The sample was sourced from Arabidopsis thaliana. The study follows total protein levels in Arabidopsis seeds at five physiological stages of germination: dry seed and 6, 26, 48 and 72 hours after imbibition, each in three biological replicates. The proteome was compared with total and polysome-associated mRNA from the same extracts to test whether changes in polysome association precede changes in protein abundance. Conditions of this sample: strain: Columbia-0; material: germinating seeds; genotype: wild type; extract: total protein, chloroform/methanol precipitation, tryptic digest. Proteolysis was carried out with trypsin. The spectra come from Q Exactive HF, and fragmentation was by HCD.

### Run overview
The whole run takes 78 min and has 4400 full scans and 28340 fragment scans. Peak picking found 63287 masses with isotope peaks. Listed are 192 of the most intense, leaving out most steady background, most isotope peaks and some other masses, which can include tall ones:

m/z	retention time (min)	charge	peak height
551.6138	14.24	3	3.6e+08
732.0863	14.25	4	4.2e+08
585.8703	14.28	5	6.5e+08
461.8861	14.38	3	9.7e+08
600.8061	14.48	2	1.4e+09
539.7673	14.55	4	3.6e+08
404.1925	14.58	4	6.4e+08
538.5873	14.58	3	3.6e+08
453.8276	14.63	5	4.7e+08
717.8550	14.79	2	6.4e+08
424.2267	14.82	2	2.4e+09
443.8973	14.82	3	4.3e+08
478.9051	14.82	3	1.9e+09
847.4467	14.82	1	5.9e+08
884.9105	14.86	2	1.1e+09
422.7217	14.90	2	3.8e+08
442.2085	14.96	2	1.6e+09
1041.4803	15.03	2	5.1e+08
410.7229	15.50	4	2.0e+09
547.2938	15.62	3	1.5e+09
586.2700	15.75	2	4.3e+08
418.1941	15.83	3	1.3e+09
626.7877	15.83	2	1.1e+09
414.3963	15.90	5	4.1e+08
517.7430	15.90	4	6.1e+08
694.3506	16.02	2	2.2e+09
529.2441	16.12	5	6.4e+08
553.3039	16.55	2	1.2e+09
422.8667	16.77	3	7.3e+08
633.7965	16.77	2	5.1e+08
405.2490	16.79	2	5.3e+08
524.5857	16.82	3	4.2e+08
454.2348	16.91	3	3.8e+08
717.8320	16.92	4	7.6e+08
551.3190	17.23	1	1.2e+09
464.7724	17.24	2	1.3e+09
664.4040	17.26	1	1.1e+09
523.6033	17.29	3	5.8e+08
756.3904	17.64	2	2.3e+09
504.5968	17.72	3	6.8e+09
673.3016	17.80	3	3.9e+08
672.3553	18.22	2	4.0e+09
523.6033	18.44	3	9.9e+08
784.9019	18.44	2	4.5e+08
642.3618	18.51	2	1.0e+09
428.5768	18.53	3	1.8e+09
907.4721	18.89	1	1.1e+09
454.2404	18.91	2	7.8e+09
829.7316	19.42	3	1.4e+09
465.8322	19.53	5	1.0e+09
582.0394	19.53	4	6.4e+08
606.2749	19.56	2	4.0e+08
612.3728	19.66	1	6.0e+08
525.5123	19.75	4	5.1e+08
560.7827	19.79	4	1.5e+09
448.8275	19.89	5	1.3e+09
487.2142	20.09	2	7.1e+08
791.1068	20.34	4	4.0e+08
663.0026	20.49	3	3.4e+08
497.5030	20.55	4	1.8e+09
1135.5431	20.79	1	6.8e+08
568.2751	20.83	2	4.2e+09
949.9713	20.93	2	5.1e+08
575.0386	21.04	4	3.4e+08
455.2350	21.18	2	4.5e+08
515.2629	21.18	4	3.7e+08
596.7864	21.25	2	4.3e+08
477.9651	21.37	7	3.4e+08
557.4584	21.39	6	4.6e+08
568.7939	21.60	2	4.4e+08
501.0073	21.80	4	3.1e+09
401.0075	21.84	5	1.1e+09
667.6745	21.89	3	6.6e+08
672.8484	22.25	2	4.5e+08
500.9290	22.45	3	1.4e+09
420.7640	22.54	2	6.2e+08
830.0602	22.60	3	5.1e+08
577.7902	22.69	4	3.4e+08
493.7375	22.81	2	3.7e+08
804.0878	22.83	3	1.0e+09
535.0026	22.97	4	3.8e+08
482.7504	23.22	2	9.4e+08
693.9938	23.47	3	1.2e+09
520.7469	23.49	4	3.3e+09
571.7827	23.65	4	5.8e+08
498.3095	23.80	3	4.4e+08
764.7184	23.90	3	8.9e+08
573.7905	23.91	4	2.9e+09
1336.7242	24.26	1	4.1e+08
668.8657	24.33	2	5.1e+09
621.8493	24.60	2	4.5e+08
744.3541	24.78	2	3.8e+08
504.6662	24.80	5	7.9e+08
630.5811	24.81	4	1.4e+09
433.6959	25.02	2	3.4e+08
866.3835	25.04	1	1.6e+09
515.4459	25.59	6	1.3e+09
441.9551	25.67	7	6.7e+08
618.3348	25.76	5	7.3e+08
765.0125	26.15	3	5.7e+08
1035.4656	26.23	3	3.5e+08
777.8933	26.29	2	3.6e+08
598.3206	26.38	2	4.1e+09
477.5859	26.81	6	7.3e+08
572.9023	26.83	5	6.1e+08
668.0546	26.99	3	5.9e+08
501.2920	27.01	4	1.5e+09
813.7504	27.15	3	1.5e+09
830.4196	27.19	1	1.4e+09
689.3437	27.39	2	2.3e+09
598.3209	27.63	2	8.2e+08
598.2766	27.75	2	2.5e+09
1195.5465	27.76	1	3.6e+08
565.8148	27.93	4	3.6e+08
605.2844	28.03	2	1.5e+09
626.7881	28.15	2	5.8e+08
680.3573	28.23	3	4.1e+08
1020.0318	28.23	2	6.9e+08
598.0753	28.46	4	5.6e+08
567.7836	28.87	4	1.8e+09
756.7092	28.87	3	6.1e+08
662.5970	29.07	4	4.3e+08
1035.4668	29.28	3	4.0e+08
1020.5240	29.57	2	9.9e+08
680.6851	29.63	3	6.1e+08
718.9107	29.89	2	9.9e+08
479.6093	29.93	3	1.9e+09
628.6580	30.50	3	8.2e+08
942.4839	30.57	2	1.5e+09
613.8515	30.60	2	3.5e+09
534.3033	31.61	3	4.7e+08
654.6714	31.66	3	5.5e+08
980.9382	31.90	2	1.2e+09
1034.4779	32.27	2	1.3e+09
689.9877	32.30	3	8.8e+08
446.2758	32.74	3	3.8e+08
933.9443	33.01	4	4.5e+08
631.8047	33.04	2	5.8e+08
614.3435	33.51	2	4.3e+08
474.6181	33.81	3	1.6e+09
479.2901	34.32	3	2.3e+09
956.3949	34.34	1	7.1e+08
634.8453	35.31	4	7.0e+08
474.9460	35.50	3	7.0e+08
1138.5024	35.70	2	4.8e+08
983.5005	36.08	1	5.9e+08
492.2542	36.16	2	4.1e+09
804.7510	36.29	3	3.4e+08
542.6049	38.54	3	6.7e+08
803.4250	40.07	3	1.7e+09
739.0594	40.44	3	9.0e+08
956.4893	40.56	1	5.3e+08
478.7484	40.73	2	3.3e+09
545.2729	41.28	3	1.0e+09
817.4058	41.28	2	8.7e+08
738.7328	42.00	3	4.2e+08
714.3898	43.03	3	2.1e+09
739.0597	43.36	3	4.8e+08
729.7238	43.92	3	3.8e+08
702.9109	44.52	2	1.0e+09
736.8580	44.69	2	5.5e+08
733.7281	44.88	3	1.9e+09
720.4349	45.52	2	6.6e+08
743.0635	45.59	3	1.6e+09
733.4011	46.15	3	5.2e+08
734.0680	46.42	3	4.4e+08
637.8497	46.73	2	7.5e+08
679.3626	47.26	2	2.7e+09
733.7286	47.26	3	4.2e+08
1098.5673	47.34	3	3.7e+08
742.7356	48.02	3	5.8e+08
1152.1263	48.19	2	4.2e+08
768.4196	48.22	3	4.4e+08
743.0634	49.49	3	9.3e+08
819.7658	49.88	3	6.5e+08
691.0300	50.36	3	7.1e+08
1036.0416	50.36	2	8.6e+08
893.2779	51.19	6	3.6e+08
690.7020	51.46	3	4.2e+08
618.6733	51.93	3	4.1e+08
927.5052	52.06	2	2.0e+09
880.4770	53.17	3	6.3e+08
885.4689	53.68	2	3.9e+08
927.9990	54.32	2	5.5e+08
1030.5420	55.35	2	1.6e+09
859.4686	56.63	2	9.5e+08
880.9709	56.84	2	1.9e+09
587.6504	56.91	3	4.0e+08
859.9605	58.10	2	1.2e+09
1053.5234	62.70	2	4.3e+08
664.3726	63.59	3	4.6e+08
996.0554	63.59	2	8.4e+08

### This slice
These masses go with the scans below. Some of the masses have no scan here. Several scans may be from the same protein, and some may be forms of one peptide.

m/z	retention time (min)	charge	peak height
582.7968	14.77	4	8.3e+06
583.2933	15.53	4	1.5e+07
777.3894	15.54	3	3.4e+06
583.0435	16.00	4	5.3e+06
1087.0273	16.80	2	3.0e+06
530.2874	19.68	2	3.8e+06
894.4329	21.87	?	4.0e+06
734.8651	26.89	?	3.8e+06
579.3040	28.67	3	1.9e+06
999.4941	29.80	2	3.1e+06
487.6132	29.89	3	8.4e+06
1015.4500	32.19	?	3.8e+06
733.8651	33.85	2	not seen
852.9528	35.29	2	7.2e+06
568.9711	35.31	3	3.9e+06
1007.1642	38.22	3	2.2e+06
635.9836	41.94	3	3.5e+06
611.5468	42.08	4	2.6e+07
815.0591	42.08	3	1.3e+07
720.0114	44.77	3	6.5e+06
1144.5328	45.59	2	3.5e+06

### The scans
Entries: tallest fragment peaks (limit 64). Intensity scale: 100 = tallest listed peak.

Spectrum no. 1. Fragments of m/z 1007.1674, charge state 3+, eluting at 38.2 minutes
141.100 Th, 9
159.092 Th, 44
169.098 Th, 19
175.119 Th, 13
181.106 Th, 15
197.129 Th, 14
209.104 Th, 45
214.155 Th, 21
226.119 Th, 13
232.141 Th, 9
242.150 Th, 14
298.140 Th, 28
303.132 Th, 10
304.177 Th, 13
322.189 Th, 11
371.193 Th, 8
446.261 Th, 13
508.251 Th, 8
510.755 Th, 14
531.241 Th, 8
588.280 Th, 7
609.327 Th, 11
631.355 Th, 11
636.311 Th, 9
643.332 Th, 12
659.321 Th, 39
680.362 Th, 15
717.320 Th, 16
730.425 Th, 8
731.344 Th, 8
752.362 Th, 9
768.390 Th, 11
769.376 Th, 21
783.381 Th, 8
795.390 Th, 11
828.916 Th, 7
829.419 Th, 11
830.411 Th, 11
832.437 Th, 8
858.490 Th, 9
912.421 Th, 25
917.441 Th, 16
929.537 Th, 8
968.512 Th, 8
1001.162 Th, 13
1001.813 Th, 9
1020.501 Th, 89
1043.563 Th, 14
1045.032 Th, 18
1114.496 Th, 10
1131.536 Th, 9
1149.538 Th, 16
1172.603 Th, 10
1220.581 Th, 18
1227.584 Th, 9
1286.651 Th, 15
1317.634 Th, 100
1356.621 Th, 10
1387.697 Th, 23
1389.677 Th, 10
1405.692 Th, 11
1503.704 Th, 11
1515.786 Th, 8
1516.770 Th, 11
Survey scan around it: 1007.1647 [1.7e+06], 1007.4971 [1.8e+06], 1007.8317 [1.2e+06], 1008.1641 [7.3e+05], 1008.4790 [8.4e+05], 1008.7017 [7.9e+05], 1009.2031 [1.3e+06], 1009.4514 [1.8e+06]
Ranking:
- QLETTNVSLKESDAWPAEPQDAYGLEK (confidence 0.90)
Fragment annotation: 1317.634 [y12], 1020.501 [y9], 159.092 [W immonium], 659.321 [y12++], 298.140 [internal PAE], 769.376 [b7-NH3], 214.155 [a2], 169.098 [internal PA], 1220.581 [y11], 1149.538 [y10], 680.362 [y6], 242.150 [b2], 510.755 [y9++], 226.119 [internal PQ], 446.261 [y4], 1001.162 [prec-H2O+++], 768.390 [b7-H2O], 1503.704 [y13], 609.327 [y5], 795.390 [y7], 1131.536 [y10-H2O], 752.362 [y13++], 371.193 [b3], 968.512 [b9-H2O]

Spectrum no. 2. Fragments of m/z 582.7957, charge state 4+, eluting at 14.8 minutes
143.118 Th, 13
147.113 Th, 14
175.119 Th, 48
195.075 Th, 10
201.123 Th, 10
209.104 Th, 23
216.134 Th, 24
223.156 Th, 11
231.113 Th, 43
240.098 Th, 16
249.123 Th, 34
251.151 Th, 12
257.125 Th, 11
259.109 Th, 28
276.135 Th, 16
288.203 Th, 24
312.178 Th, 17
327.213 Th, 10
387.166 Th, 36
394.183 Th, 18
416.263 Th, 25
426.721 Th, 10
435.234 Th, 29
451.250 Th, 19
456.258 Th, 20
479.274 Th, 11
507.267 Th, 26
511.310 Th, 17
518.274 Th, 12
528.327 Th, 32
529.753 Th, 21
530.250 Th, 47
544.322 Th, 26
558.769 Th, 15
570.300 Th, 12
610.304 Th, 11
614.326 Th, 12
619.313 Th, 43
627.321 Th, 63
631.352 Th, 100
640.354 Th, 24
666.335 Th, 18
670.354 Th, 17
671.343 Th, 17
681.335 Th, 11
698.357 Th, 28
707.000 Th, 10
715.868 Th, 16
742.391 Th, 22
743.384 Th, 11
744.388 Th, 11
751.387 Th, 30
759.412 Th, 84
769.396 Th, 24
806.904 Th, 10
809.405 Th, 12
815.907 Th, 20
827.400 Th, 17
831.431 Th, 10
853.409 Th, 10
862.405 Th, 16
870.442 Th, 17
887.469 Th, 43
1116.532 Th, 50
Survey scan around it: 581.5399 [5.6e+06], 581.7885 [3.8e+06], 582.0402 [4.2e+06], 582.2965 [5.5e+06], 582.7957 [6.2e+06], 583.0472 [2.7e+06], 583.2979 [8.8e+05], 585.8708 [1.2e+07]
Ranking:
- RAVENGAEAVSKPEDKEWGQK (confidence 0.99)
Fragment annotation: 627.321 [b6], 1116.532 [y9], 751.387 [y13++], 698.357 [b7], 815.907 [y14++], 456.258 [b4], 666.335 [y11++], 827.400 [b8], 715.868 [y12++], 558.769 [y9++], 147.113 [y1], 570.300 [b5], 518.274 [y4], 681.335 [b7-NH3], 806.904 [y14-H2O++], 327.213 [b3]

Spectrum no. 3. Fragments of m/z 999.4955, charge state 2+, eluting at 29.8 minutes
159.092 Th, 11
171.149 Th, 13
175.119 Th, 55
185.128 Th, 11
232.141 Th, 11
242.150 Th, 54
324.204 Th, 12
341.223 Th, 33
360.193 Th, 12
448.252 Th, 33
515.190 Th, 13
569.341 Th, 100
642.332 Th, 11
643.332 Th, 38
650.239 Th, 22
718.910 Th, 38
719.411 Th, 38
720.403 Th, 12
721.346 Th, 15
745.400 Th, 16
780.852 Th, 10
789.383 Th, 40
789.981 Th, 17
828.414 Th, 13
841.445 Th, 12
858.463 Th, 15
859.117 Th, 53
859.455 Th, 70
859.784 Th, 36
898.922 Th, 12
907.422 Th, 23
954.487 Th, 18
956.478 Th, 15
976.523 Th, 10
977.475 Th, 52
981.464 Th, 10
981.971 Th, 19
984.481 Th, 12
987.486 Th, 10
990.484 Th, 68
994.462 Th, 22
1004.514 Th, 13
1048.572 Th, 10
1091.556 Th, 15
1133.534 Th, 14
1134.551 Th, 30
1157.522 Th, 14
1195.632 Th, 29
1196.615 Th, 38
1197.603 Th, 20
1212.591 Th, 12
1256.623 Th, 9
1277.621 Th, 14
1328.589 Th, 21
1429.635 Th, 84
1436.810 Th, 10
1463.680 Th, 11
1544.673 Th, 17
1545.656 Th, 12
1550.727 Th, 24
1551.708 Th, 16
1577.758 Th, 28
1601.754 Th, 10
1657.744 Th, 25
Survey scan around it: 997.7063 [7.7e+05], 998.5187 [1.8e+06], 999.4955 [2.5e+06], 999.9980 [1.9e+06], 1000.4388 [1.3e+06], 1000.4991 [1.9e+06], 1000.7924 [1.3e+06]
Ranking:
- ALRLDTGNYSWGSEATTR (confidence 0.99)
Fragment annotation: 569.341 [b5], 1429.635 [y13], 990.484 [prec-H2O++], 175.119 [y1], 448.252 [y4], 1657.744 [y15], 1550.727 [b14], 907.422 [y8], 994.462 [y9], 1328.589 [y12], 1544.673 [y14], 721.346 [y7], 1091.556 [b10], 1277.621 [b11], 1157.522 [y10], 1004.514 [b9], 324.204 [b3-NH3], 841.445 [b8], 360.193 [y3-NH3], 898.922 [y16-NH3++], 159.092 [W immonium], 185.128 [b2], 987.486 [b9-NH3], 976.523 [a9]

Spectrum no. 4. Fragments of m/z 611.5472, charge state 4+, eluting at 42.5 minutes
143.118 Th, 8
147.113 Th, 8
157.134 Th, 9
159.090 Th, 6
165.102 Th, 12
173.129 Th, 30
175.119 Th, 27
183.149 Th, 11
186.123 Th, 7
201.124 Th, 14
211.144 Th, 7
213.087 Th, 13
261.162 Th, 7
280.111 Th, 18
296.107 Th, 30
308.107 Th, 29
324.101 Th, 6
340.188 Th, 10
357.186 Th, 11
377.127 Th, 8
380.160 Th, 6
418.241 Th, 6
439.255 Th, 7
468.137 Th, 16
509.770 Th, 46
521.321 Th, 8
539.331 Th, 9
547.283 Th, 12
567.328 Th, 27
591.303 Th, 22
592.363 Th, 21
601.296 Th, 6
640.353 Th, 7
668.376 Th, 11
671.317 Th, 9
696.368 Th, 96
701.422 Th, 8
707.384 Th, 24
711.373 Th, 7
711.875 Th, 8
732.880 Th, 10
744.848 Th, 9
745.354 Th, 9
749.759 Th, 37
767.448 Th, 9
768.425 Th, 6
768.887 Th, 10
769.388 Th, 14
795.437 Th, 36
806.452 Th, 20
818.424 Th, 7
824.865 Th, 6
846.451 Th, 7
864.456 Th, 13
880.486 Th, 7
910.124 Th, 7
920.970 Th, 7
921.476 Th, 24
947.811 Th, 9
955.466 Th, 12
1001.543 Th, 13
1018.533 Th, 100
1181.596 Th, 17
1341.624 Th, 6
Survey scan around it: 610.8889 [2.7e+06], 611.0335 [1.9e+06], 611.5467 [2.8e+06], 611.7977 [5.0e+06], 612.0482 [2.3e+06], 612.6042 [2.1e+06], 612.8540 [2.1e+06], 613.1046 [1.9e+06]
Ranking:
- ERAPIEVC(+57.02)FC(+57.02)YPDVDAAFKR (confidence 0.99)
Fragment annotation: 1018.533 [y9], 696.368 [b6], 509.770 [y9++], 795.437 [b7], 296.107 [internal C(+57.02)Y-CO], 308.107 [internal C(+57.02)F], 175.119 [y1], 567.328 [b5], 921.476 [y8], 707.384 [y6], 591.303 [y10++], 592.363 [y5], 806.452 [y7], 280.111 [internal C(+57.02)F-CO], 1181.596 [y10], 468.137 [internal C(+57.02)FC(+57.02)], 213.087 [internal PD], 955.466 [b8], 668.376 [a6], 357.186 [b3], 183.149 [internal PI-CO], 340.188 [internal PIE], 745.354 [y12++ iso1], 671.317 [y11++], 539.331 [a5], 744.848 [y12++], 521.321 [y4], 211.144 [internal PI], 261.162 [y4++], 439.255 [internal PIEV], 1341.624 [y11], 824.865 [y13++], 324.101 [internal C(+57.02)Y]

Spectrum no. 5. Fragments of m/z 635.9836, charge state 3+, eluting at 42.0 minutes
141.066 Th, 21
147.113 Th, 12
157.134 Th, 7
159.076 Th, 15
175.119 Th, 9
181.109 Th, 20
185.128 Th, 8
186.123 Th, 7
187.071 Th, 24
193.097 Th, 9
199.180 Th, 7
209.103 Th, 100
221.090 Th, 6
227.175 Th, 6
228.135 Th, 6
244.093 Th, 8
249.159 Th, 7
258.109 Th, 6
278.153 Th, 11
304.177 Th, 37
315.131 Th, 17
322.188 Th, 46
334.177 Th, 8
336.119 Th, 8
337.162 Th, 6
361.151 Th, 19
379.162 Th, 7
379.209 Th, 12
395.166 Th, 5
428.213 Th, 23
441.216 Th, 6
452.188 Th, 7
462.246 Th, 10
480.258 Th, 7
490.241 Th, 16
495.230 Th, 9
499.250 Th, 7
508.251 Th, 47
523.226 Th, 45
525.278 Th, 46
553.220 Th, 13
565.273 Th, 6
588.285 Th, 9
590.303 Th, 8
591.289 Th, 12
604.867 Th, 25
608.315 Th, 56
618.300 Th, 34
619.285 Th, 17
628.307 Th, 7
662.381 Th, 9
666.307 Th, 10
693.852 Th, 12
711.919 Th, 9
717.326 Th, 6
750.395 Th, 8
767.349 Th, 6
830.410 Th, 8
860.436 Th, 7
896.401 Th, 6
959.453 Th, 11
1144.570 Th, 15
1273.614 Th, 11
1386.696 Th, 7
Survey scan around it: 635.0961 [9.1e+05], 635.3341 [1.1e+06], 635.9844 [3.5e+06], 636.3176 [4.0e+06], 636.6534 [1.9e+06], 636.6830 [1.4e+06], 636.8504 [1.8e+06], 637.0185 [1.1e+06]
Ranking:
- ADGYILEGKELEFYMK (confidence 0.99)
Fragment annotation: 187.071 [b2], 159.076 [a2], 1144.570 [y9], 693.852 [y11++], 147.113 [y1], 959.453 [y7], 1273.614 [y10], 278.153 [y2], 588.285 [y4], 244.093 [b3], 750.395 [y12++], 830.410 [y6], 860.436 [y14++], 628.307 [y10-H2O++], 1386.696 [y11], 717.326 [y5], 441.216 [y3]

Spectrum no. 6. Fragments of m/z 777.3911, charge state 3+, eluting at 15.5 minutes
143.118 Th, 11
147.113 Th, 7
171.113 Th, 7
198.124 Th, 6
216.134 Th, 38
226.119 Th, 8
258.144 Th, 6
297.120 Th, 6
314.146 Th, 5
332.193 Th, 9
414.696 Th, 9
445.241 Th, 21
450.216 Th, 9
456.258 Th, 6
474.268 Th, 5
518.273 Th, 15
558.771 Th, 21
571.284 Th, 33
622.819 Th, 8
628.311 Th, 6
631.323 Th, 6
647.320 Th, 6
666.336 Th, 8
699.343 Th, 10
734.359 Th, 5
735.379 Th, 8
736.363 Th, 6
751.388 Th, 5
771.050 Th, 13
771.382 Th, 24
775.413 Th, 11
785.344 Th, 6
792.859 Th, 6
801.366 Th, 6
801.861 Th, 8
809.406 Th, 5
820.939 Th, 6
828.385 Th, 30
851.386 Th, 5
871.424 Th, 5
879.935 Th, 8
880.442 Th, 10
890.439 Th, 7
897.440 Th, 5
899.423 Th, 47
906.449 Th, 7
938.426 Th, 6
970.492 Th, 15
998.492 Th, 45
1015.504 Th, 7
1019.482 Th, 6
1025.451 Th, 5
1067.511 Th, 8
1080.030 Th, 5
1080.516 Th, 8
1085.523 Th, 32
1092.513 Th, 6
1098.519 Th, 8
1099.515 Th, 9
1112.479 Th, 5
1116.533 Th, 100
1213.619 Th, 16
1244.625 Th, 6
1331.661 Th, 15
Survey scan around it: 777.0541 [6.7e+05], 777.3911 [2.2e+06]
Ranking:
- RAVEN(+0.98)GAEAVSKPEDKEWGQK isolated at M+1 (confidence 0.90)
Fragment annotation: 1116.533 [y9], 899.423 [b9], 998.492 [b10], 216.134 [internal SK], 571.284 [b5], 1085.523 [b11], 828.385 [b8], 771.382 [prec-NH3+++], 558.771 [y9++], 1213.619 [b12], 518.273 [y4], 1331.661 [y11], 970.492 [a10], 771.050 [prec-H2O+++], 775.413 [y6], 143.118 [internal AV-CO], 699.343 [b7], 880.442 [y16++ iso1], 1099.515 [y9-NH3], 414.696 [b8++], 332.193 [y3], 450.216 [b9++], 1098.519 [y9-H2O], 666.336 [y11++], 879.935 [y16++], 622.819 [y10++], 1067.511 [b11-H2O], 890.439 [y7], 171.113 [internal AV], 906.449 [b17++], 147.113 [y1], 1244.625 [y10], 198.124 [internal SK-H2O], 628.311 [b6], 456.258 [b4], 1019.482 [y8], 647.320 [y5], 258.144 [y2-NH3], 785.344 [internal PEDKEW], 871.424 [y16-NH3++], 751.388 [y13++], 897.440 [b17-H2O++]

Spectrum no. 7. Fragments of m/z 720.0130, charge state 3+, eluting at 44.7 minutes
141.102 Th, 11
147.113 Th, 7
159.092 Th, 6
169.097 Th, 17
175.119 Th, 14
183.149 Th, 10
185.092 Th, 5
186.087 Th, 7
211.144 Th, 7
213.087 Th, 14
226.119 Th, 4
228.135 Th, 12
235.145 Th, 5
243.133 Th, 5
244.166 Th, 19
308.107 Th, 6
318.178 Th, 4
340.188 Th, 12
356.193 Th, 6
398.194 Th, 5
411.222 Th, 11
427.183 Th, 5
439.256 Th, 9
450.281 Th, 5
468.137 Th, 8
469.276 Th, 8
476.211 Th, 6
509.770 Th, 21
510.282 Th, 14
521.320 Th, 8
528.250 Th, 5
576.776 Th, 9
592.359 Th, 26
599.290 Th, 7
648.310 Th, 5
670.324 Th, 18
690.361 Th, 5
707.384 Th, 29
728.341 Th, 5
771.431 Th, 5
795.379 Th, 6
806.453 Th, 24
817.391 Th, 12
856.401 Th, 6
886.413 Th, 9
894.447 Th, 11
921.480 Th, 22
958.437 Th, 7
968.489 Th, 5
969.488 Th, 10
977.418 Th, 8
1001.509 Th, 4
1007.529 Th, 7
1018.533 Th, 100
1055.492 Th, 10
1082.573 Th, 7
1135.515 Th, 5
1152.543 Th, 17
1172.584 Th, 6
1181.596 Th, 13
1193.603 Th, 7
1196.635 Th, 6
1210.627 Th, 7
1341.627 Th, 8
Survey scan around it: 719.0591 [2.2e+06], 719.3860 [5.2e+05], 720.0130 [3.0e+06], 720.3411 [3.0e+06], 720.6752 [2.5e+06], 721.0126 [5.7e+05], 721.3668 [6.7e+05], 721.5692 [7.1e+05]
Relative to scan 4, the neutral mass is about 285.14 Da lighter. Shared peaks include that scan's y5, y6, y7, y8, y9, y9++, y10 and y11. Moved by the same mass: that scan's b6 to 411.222 (b4 here), b8 to 670.324 (b6 here).
Ranking:
- APIEVC(+57.02)FC(+57.02)YPDVDAAFKR (confidence 0.99)
Fragment annotation: 1018.533 [y9], 707.384 [y6], 592.359 [y5], 806.453 [y7], 921.480 [y8], 509.770 [y9++], 670.324 [b6], 169.097 [b2], 213.087 [internal PD], 175.119 [y1], 1181.596 [y10], 817.391 [b7], 340.188 [internal PIE], 411.222 [b4], 141.102 [a2], 183.149 [internal PI-CO], 439.256 [internal PIEV], 521.320 [y4], 468.137 [internal C(+57.02)FC(+57.02)], 977.418 [b8], 1341.627 [y11], 599.290 [internal PIEVC(+57.02)], 211.144 [internal PI], 308.107 [internal C(+57.02)F], 427.183 [internal PDVD], 243.133 [internal IE], 450.281 [y3], 185.092 [internal PD-CO], 690.361 [y6-NH3], 1001.509 [y9-NH3]

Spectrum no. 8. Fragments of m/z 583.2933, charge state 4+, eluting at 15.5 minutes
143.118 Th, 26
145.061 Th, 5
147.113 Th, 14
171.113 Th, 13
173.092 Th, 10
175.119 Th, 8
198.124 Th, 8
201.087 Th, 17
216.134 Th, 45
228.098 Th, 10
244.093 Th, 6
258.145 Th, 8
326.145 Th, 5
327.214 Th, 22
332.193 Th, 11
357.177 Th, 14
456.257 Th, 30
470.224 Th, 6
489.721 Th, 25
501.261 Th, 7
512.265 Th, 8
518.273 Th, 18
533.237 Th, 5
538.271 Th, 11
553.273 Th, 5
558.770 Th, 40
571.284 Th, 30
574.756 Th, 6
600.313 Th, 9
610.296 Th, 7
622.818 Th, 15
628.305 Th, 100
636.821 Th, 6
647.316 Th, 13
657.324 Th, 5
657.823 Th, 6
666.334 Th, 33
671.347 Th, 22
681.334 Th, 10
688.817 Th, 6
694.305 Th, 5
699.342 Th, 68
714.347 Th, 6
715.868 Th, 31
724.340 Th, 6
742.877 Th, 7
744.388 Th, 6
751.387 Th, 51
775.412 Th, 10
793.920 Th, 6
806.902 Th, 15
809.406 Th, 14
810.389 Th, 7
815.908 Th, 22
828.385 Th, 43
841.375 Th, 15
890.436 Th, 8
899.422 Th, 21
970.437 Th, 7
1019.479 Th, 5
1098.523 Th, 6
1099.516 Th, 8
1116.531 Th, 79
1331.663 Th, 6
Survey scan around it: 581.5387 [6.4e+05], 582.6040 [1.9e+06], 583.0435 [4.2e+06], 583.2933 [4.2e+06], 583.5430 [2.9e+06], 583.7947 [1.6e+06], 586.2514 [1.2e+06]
Ranking:
- RAVEN(+0.98)GAEAVSKPEDKEWGQK isolated at M+1 (confidence 0.90)
Fragment annotation: 628.305 [b6], 1116.531 [y9], 699.342 [b7], 751.387 [y13++], 216.134 [internal SK], 828.385 [b8], 558.770 [y9++], 666.334 [y11++], 715.868 [y12++], 456.257 [b4], 571.284 [b5], 143.118 [internal AV-CO], 671.347 [a7], 327.214 [b3], 815.908 [y14++], 899.422 [b9], 518.273 [y4], 201.087 [internal AE], 622.818 [y10++], 806.902 [y14-H2O++], 147.113 [y1], 171.113 [internal AV], 647.316 [y5], 332.193 [y3], 775.412 [y6], 681.334 [b7-H2O], 173.092 [internal AE-CO], 600.313 [a6], 1099.516 [y9-NH3], 198.124 [internal SK-H2O], 258.145 [y2-NH3], 890.436 [y7], 610.296 [b6-H2O], 501.261 [y13+++], 742.877 [y13-NH3++], 470.224 [internal KPED], 1331.663 [y11], 1098.523 [y9-H2O], 657.823 [y11-NH3++], 244.093 [internal N(+0.98)GA], 657.324 [y11-H2O++], 1019.479 [y8], 553.273 [b5-H2O]

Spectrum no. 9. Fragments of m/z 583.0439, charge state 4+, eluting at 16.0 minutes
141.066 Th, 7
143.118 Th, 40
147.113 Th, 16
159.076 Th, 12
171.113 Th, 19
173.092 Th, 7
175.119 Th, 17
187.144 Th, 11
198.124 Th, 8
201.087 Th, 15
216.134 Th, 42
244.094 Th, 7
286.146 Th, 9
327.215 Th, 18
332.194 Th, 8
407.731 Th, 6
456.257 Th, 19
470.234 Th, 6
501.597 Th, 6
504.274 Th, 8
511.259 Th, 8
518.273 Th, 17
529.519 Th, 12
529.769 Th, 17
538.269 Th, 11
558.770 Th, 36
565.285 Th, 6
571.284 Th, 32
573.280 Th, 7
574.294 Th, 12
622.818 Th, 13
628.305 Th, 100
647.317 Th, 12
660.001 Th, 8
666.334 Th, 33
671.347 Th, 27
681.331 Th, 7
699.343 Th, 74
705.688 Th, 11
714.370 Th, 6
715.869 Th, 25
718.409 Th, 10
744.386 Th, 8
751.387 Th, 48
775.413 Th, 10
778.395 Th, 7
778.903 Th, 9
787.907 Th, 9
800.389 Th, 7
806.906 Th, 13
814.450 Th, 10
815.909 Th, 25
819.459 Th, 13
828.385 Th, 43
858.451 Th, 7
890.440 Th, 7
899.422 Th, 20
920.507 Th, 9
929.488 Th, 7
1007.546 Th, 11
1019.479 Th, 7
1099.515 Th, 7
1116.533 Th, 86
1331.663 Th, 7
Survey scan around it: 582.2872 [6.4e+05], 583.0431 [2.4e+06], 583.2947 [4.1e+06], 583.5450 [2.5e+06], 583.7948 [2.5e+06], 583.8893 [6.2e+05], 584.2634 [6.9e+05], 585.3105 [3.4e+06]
Compared with scan 2, this peptide measures about 0.99 Da heavier. Shared peaks include scan 2's y1, y4, y9, y9++, y11++, y12++, y13++ and y14++. Shifted by that mass: scan 2's b5 to 571.284, b6 to 628.305, b7 to 699.343, b8 to 828.385.
Ranking:
- RAVEN(+0.98)GAEAVSKPEDKEWGQK (confidence 0.99)
Fragment annotation: 628.305 [b6], 1116.533 [y9], 699.343 [b7], 751.387 [y13++], 828.385 [b8], 216.134 [internal SK], 143.118 [internal AV-CO], 558.770 [y9++], 666.334 [y11++], 571.284 [b5], 671.347 [a7], 815.909 [y14++], 715.869 [y12++], 899.422 [b9], 171.113 [internal AV], 456.257 [b4], 327.215 [b3], 518.273 [y4], 147.113 [y1], 201.087 [internal AE], 806.906 [y14-H2O++], 622.818 [y10++], 647.317 [y5], 775.413 [y6], 286.146 [b5++], 198.124 [internal SK-H2O], 332.194 [y3], 244.094 [internal N(+0.98)GA], 681.331 [b7-H2O], 1099.515 [y9-NH3], 890.440 [y7], 800.389 [a8], 173.092 [internal AE-CO], 1019.479 [y8], 1331.663 [y11]

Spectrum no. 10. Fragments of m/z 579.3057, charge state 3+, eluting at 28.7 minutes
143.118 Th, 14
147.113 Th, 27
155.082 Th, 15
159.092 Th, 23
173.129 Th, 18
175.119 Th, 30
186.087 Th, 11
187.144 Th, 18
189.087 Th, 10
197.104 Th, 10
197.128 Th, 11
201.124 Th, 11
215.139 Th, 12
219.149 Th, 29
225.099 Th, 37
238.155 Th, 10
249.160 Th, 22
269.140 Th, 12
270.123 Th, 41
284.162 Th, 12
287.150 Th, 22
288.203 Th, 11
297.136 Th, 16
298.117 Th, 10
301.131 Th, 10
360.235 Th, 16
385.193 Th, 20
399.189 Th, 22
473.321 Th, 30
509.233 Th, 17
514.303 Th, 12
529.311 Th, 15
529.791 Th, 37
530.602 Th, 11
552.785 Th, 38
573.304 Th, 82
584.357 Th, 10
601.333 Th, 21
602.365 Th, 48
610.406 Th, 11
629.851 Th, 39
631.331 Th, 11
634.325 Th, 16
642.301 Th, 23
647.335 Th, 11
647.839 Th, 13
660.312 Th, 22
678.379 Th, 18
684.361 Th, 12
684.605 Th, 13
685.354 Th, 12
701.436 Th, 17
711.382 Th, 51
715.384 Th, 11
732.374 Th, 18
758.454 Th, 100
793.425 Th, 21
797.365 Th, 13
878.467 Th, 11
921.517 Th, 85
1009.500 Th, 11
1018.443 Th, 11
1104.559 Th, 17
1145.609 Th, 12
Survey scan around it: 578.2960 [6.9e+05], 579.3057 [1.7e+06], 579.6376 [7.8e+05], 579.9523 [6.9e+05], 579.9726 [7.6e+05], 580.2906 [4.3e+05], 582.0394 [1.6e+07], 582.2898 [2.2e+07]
Ranking:
- QWYLSHYGVELGRK (confidence 0.99)
Fragment annotation: 758.454 [y7], 921.517 [y8], 573.304 [y10++], 711.382 [y12++], 602.365 [y5], 629.851 [y11++], 225.099 [internal SH], 529.791 [y9++], 473.321 [y4], 147.113 [y1], 159.092 [W immonium], 660.312 [b5-H2O], 287.150 [a2], 399.189 [b6-H2O++], 173.129 [internal LS-CO], 509.233 [b8-H2O++], 701.436 [y6], 297.136 [b2-H2O], 360.235 [y3], 1145.609 [y10], 1018.443 [b8-NH3], 201.124 [internal LS], 301.131 [internal HY], 298.117 [b2-NH3], 584.357 [y5-H2O], 197.104 [internal SH-CO]

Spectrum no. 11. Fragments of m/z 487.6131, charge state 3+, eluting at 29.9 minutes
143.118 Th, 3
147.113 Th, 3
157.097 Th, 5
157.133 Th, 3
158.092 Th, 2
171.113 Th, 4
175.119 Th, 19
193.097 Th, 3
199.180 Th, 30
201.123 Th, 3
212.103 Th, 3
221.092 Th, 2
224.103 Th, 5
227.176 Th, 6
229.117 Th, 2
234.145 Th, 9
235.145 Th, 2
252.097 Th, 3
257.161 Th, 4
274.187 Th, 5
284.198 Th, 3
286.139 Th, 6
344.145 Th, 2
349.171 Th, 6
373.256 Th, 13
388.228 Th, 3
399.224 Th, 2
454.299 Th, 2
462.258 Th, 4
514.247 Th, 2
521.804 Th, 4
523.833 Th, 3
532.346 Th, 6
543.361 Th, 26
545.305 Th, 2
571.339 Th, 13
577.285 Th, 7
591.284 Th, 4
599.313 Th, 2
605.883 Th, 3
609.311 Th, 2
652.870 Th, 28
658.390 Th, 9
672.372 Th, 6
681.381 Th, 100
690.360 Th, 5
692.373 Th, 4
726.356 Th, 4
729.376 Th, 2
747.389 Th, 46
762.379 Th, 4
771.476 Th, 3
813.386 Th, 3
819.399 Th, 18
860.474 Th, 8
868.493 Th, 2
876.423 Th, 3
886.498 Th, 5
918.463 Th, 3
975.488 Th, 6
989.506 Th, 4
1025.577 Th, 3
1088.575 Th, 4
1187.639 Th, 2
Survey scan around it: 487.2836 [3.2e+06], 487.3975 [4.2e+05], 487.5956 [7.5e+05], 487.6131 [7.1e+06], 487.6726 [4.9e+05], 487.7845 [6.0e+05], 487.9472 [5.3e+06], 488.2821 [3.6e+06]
Ranking:
- VGYVRDIDGIVVR (confidence 0.99)
Fragment annotation: 681.381 [y12++], 652.870 [y11++], 543.361 [y5], 175.119 [y1], 373.256 [y3], 571.339 [y10++], 658.390 [y6], 975.488 [b9], 672.372 [y12-H2O++], 286.139 [internal IDG], 886.498 [y8], 690.360 [b6], 157.097 [b2], 274.187 [y2], 257.161 [y2-NH3], 521.804 [y9++], 1088.575 [b10], 171.113 [internal GI], 201.123 [internal DI-CO], 771.476 [y7], 143.118 [internal GI-CO], 1025.577 [y9-NH3], 193.097 [internal GY-CO], 918.463 [b8], 221.092 [internal GY], 1187.639 [b11], 344.145 [internal DID], 399.224 [internal IDGI], 158.092 [y1-NH3], 229.117 [internal DI], 868.493 [y8-H2O]
Likely interfering peptide: IIGIDIDSK (2+, m/z 487.28): 147.113 [y1], 227.176 [b2], 234.145 [y2], 284.198 [b3], 349.171 [y3], 462.258 [y4], 577.285 [y5], 747.389 [y7], 860.474 [y8]

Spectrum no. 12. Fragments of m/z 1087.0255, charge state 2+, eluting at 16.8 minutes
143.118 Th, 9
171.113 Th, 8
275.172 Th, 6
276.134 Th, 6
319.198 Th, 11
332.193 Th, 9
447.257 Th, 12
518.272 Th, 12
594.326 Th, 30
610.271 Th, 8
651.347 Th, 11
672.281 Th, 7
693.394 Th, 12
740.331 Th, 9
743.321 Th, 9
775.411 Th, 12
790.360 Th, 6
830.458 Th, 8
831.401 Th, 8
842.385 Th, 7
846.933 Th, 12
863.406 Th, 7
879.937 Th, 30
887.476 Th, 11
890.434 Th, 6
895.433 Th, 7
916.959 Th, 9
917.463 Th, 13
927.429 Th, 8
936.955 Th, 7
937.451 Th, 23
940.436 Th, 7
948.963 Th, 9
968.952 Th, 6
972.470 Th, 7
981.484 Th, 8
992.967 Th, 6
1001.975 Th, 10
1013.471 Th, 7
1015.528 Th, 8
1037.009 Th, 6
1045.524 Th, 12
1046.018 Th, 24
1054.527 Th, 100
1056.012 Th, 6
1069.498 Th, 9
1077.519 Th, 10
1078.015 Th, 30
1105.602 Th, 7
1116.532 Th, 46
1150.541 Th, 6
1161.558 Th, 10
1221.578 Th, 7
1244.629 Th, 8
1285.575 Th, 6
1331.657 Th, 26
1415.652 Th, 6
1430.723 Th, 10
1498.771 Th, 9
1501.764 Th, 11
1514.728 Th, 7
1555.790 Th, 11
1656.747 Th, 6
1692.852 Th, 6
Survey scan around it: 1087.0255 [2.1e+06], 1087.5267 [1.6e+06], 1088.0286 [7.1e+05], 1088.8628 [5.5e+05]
Against scan 9, the neutral mass is about 156.11 Da lighter. The peaks in common include scan 9's y3, y4, y6, y7, y9 and y11. Moved by the same mass: that scan's b8 to 672.281 (b7 here), b9 to 743.321 (b8 here).
Ranking:
- AVEN(+0.98)GAEAVSKPEDKEWGQK (confidence 0.98)
Fragment annotation: 1116.532 [y9], 879.937 [y16++], 1078.015 [prec-H2O++], 1331.657 [y11], 937.451 [y17++], 775.411 [y6], 518.272 [y4], 1501.764 [y13], 1430.723 [y12], 1001.975 [y18++], 743.321 [b8], 332.193 [y3], 143.118 [a2], 1244.629 [y10], 171.113 [b2], 842.385 [b9], 672.281 [b7], 275.172 [y2], 992.967 [y18-H2O++], 890.434 [y7]

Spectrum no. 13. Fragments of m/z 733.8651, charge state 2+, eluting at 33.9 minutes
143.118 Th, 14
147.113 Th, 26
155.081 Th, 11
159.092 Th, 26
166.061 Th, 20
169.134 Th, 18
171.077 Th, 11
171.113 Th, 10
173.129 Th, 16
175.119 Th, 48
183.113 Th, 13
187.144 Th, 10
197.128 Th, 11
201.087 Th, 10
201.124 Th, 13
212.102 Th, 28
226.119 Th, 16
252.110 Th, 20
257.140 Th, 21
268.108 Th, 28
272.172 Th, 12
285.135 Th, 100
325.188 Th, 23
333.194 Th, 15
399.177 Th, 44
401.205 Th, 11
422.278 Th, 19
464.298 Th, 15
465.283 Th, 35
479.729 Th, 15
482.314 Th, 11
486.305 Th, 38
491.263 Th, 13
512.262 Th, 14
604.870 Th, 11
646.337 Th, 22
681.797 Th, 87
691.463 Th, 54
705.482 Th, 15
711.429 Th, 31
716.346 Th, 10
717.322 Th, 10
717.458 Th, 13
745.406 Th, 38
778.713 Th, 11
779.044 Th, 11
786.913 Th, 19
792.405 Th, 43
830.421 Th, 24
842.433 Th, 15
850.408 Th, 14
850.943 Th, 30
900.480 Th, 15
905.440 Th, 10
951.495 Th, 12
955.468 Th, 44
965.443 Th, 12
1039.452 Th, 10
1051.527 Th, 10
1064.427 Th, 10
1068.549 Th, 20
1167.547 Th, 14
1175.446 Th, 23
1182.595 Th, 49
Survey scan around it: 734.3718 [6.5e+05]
Ranking:
- FHNIYGPFGTWK (confidence 0.99)
Fragment annotation: 285.135 [b2], 1182.595 [y10], 955.468 [y8], 399.177 [b3], 792.405 [y7], 147.113 [y1], 159.092 [W immonium], 257.140 [a2], 1068.549 [y9], 333.194 [y2], 479.729 [b8-H2O++], 512.262 [b4], 491.263 [y4], 1051.527 [y9-NH3]

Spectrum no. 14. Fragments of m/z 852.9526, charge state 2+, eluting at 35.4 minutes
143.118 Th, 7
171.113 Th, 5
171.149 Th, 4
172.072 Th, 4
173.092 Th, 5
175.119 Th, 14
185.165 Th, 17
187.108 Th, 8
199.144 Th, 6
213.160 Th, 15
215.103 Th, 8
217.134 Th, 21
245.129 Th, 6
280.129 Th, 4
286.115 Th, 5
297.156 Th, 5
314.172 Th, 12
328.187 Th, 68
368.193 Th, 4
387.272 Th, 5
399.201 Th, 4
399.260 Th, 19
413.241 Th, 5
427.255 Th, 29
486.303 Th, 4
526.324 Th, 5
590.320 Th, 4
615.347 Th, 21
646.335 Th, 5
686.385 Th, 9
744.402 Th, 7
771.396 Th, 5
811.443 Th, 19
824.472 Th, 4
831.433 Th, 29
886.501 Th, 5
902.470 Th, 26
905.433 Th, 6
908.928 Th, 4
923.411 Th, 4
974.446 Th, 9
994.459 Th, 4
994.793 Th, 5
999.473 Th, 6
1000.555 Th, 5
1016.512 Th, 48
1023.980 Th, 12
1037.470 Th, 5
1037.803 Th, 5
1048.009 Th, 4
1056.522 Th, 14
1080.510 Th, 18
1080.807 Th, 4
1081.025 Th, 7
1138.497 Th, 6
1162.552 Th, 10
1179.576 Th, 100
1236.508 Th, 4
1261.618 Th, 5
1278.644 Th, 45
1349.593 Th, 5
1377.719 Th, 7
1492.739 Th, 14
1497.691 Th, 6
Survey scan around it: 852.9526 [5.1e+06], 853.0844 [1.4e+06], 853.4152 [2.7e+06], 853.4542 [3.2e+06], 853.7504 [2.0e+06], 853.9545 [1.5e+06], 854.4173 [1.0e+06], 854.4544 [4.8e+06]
Ranking:
- VLDVVYNASNNELVR (confidence 0.99)
Fragment annotation: 1179.576 [y10], 328.187 [b3], 1016.512 [y9], 1278.644 [y11], 427.255 [b4], 831.433 [y7], 902.470 [y8], 399.260 [a4], 185.165 [a2], 213.160 [b2], 175.119 [y1], 1492.739 [y13], 314.172 [internal DVV], 1162.552 [y10-NH3], 215.103 [internal DV], 187.108 [internal DV-CO], 744.402 [y6], 1377.719 [y12], 199.144 [internal VV], 526.324 [b5], 1261.618 [y11-NH3], 387.272 [y3], 171.149 [internal VV-CO]

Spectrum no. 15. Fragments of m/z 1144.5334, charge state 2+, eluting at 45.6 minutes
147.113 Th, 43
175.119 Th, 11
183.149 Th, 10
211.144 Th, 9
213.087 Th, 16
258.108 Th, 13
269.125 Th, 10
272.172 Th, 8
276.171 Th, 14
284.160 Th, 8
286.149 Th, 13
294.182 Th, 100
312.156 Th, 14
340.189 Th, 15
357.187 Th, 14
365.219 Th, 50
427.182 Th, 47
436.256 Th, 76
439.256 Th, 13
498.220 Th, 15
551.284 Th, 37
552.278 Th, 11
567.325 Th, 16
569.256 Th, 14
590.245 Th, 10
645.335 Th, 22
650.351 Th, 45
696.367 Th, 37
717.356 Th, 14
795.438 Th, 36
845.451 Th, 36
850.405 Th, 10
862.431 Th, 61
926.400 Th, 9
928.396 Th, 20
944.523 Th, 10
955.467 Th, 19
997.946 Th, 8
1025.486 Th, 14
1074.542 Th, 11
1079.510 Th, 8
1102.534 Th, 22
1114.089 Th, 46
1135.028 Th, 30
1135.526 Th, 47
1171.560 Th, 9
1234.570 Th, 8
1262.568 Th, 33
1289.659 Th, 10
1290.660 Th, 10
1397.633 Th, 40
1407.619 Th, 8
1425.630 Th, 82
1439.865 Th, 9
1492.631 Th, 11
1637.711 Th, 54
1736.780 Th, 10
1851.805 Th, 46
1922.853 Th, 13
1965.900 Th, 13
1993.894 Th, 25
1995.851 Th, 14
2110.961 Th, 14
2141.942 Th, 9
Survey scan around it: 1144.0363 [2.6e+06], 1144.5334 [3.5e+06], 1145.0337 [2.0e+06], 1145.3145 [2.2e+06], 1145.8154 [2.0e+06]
Ranking:
- ERAPIEVC(+57.02)FC(+57.02)YPDVDAAFK isolated at M+1 (confidence 0.99)
Fragment annotation: 294.182 [y2], 1425.630 [b11], 436.256 [y4], 862.431 [y8], 1637.711 [b13], 365.219 [y3], 427.182 [internal PDVD], 1135.526 [prec-NH3++], 1851.805 [b15], 650.351 [y6], 147.113 [y1], 1397.633 [a11], 696.367 [b6], 551.284 [y5], 795.438 [b7], 1262.568 [b10], 1135.028 [prec-H2O++], 1993.894 [b17], 1102.534 [b9], 955.467 [b8], 567.325 [b5], 213.087 [internal PD], 340.189 [internal PIE], 498.220 [internal PDVDA], 312.156 [internal PDV], 276.171 [y2-H2O], 569.256 [internal PDVDAA], 1025.486 [y9], 357.187 [b3], 1922.853 [b16], 439.256 [internal PIEV], 286.149 [b2], 258.108 [internal DAA], 1074.542 [a9], 1492.631 [y12], 269.125 [b2-NH3], 183.149 [internal PI-CO], 1736.780 [b14], 211.144 [internal PI], 926.400 [b15++], 1079.510 [y18++], 1407.619 [b11-H2O], 1234.570 [a10]

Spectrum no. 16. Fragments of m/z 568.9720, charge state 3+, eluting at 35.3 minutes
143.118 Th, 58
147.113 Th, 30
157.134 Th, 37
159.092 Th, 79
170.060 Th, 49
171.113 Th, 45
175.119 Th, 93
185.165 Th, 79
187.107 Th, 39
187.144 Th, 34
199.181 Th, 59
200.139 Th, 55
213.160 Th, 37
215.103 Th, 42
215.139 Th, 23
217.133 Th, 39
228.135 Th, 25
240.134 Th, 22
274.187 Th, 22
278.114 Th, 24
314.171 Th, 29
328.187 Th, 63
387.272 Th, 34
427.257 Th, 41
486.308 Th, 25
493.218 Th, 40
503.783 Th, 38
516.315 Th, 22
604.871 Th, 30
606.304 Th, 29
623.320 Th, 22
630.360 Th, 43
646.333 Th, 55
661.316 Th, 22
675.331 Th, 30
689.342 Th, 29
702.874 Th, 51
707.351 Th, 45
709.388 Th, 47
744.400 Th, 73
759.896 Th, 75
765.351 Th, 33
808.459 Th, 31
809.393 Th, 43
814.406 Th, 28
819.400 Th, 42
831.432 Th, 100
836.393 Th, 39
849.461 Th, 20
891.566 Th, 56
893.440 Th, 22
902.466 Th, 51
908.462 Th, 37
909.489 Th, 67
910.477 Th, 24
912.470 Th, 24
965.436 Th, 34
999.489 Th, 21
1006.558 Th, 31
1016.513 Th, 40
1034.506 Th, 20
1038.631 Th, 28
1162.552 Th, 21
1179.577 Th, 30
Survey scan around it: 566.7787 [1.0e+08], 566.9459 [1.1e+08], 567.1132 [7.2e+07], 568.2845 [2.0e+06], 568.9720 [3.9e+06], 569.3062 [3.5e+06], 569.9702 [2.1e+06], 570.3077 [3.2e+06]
The same neutral mass as scan 14, at another charge and at about the same time. Shared peaks include scan 14's b4, y1, y3, y6, y7, y8, y9 and y10.
Ranking:
- VLDVVYNASNNELVR (confidence 0.99)
Fragment annotation: 831.432 [y7], 175.119 [y1], 185.165 [a2], 744.400 [y6], 328.187 [b3], 902.466 [y8], 630.360 [y5], 427.257 [b4], 1016.513 [y9], 213.160 [b2], 387.272 [y3], 1179.577 [y10], 314.171 [internal DVV], 814.406 [y7-NH3], 516.315 [y4], 274.187 [y2], 1162.552 [y10-NH3], 999.489 [y9-NH3]

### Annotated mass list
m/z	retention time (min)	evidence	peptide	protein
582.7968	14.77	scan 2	RAVENGAEAVSKPEDKEWGQK	DSI-1VOC (A0A178W443)
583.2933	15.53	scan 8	RAVEN(+0.98)GAEAVSKPEDKEWGQK isolated at M+1	DSI-1VOC (A0A178W443)
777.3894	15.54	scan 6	RAVEN(+0.98)GAEAVSKPEDKEWGQK isolated at M+1	DSI-1VOC (A0A178W443)
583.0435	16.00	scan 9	RAVEN(+0.98)GAEAVSKPEDKEWGQK	DSI-1VOC (A0A178W443)
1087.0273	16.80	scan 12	AVEN(+0.98)GAEAVSKPEDKEWGQK	DSI-1VOC (A0A178W443)
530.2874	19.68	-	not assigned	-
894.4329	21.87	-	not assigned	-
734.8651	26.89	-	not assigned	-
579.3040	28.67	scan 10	QWYLSHYGVELGRK	RPS8A
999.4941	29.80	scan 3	ALRLDTGNYSWGSEATTR	RPS8A
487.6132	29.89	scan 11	VGYVRDIDGIVVR	DSI-1VOC (A0A178W443)
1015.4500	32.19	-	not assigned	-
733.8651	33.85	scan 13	FHNIYGPFGTWK	At5g28840
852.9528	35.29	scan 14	VLDVVYNASNNELVR	RPS8A
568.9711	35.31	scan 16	VLDVVYNASNNELVR	RPS8A
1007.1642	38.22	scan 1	QLETTNVSLKESDAWPAEPQDAYGLEK	At5g28840
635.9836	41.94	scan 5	ADGYILEGKELEFYMK	RPS8A (or a close relative)
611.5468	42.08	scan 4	ERAPIEVC(+57.02)FC(+57.02)YPDVDAAFKR	DSI-1VOC (A0A178W443)
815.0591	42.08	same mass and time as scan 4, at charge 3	ERAPIEVC(+57.02)FC(+57.02)YPDVDAAFKR	DSI-1VOC (A0A178W443)
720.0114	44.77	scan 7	APIEVC(+57.02)FC(+57.02)YPDVDAAFKR	DSI-1VOC (A0A178W443)
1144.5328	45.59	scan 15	ERAPIEVC(+57.02)FC(+57.02)YPDVDAAFK isolated at M+1	DSI-1VOC (A0A178W443)

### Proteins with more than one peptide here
- Scans 1 and 13: 2 peptides of GDP-mannose 3,5-epimerase (At5g28840, Q93VR3). These scans cover residues 152-178 and 201-212 of its 377 residues.
- Scans 2, 4, 6, 7, 8, 9, 11, 12 and 15: 6 peptides of DSI-1VOC (At1g07645, A0A178W443). These scans cover residues 79-131 of its 137 residues.
- Scans 3, 5, 10, 14 and 16: 4 peptides of Small ribosomal subunit protein eS8z (RPS8A, Q93VG5). These scans cover residues 58-75, 79-93, 112-125 and 196-211 of its 222 residues. 1 of the peptides could also come from a close relative.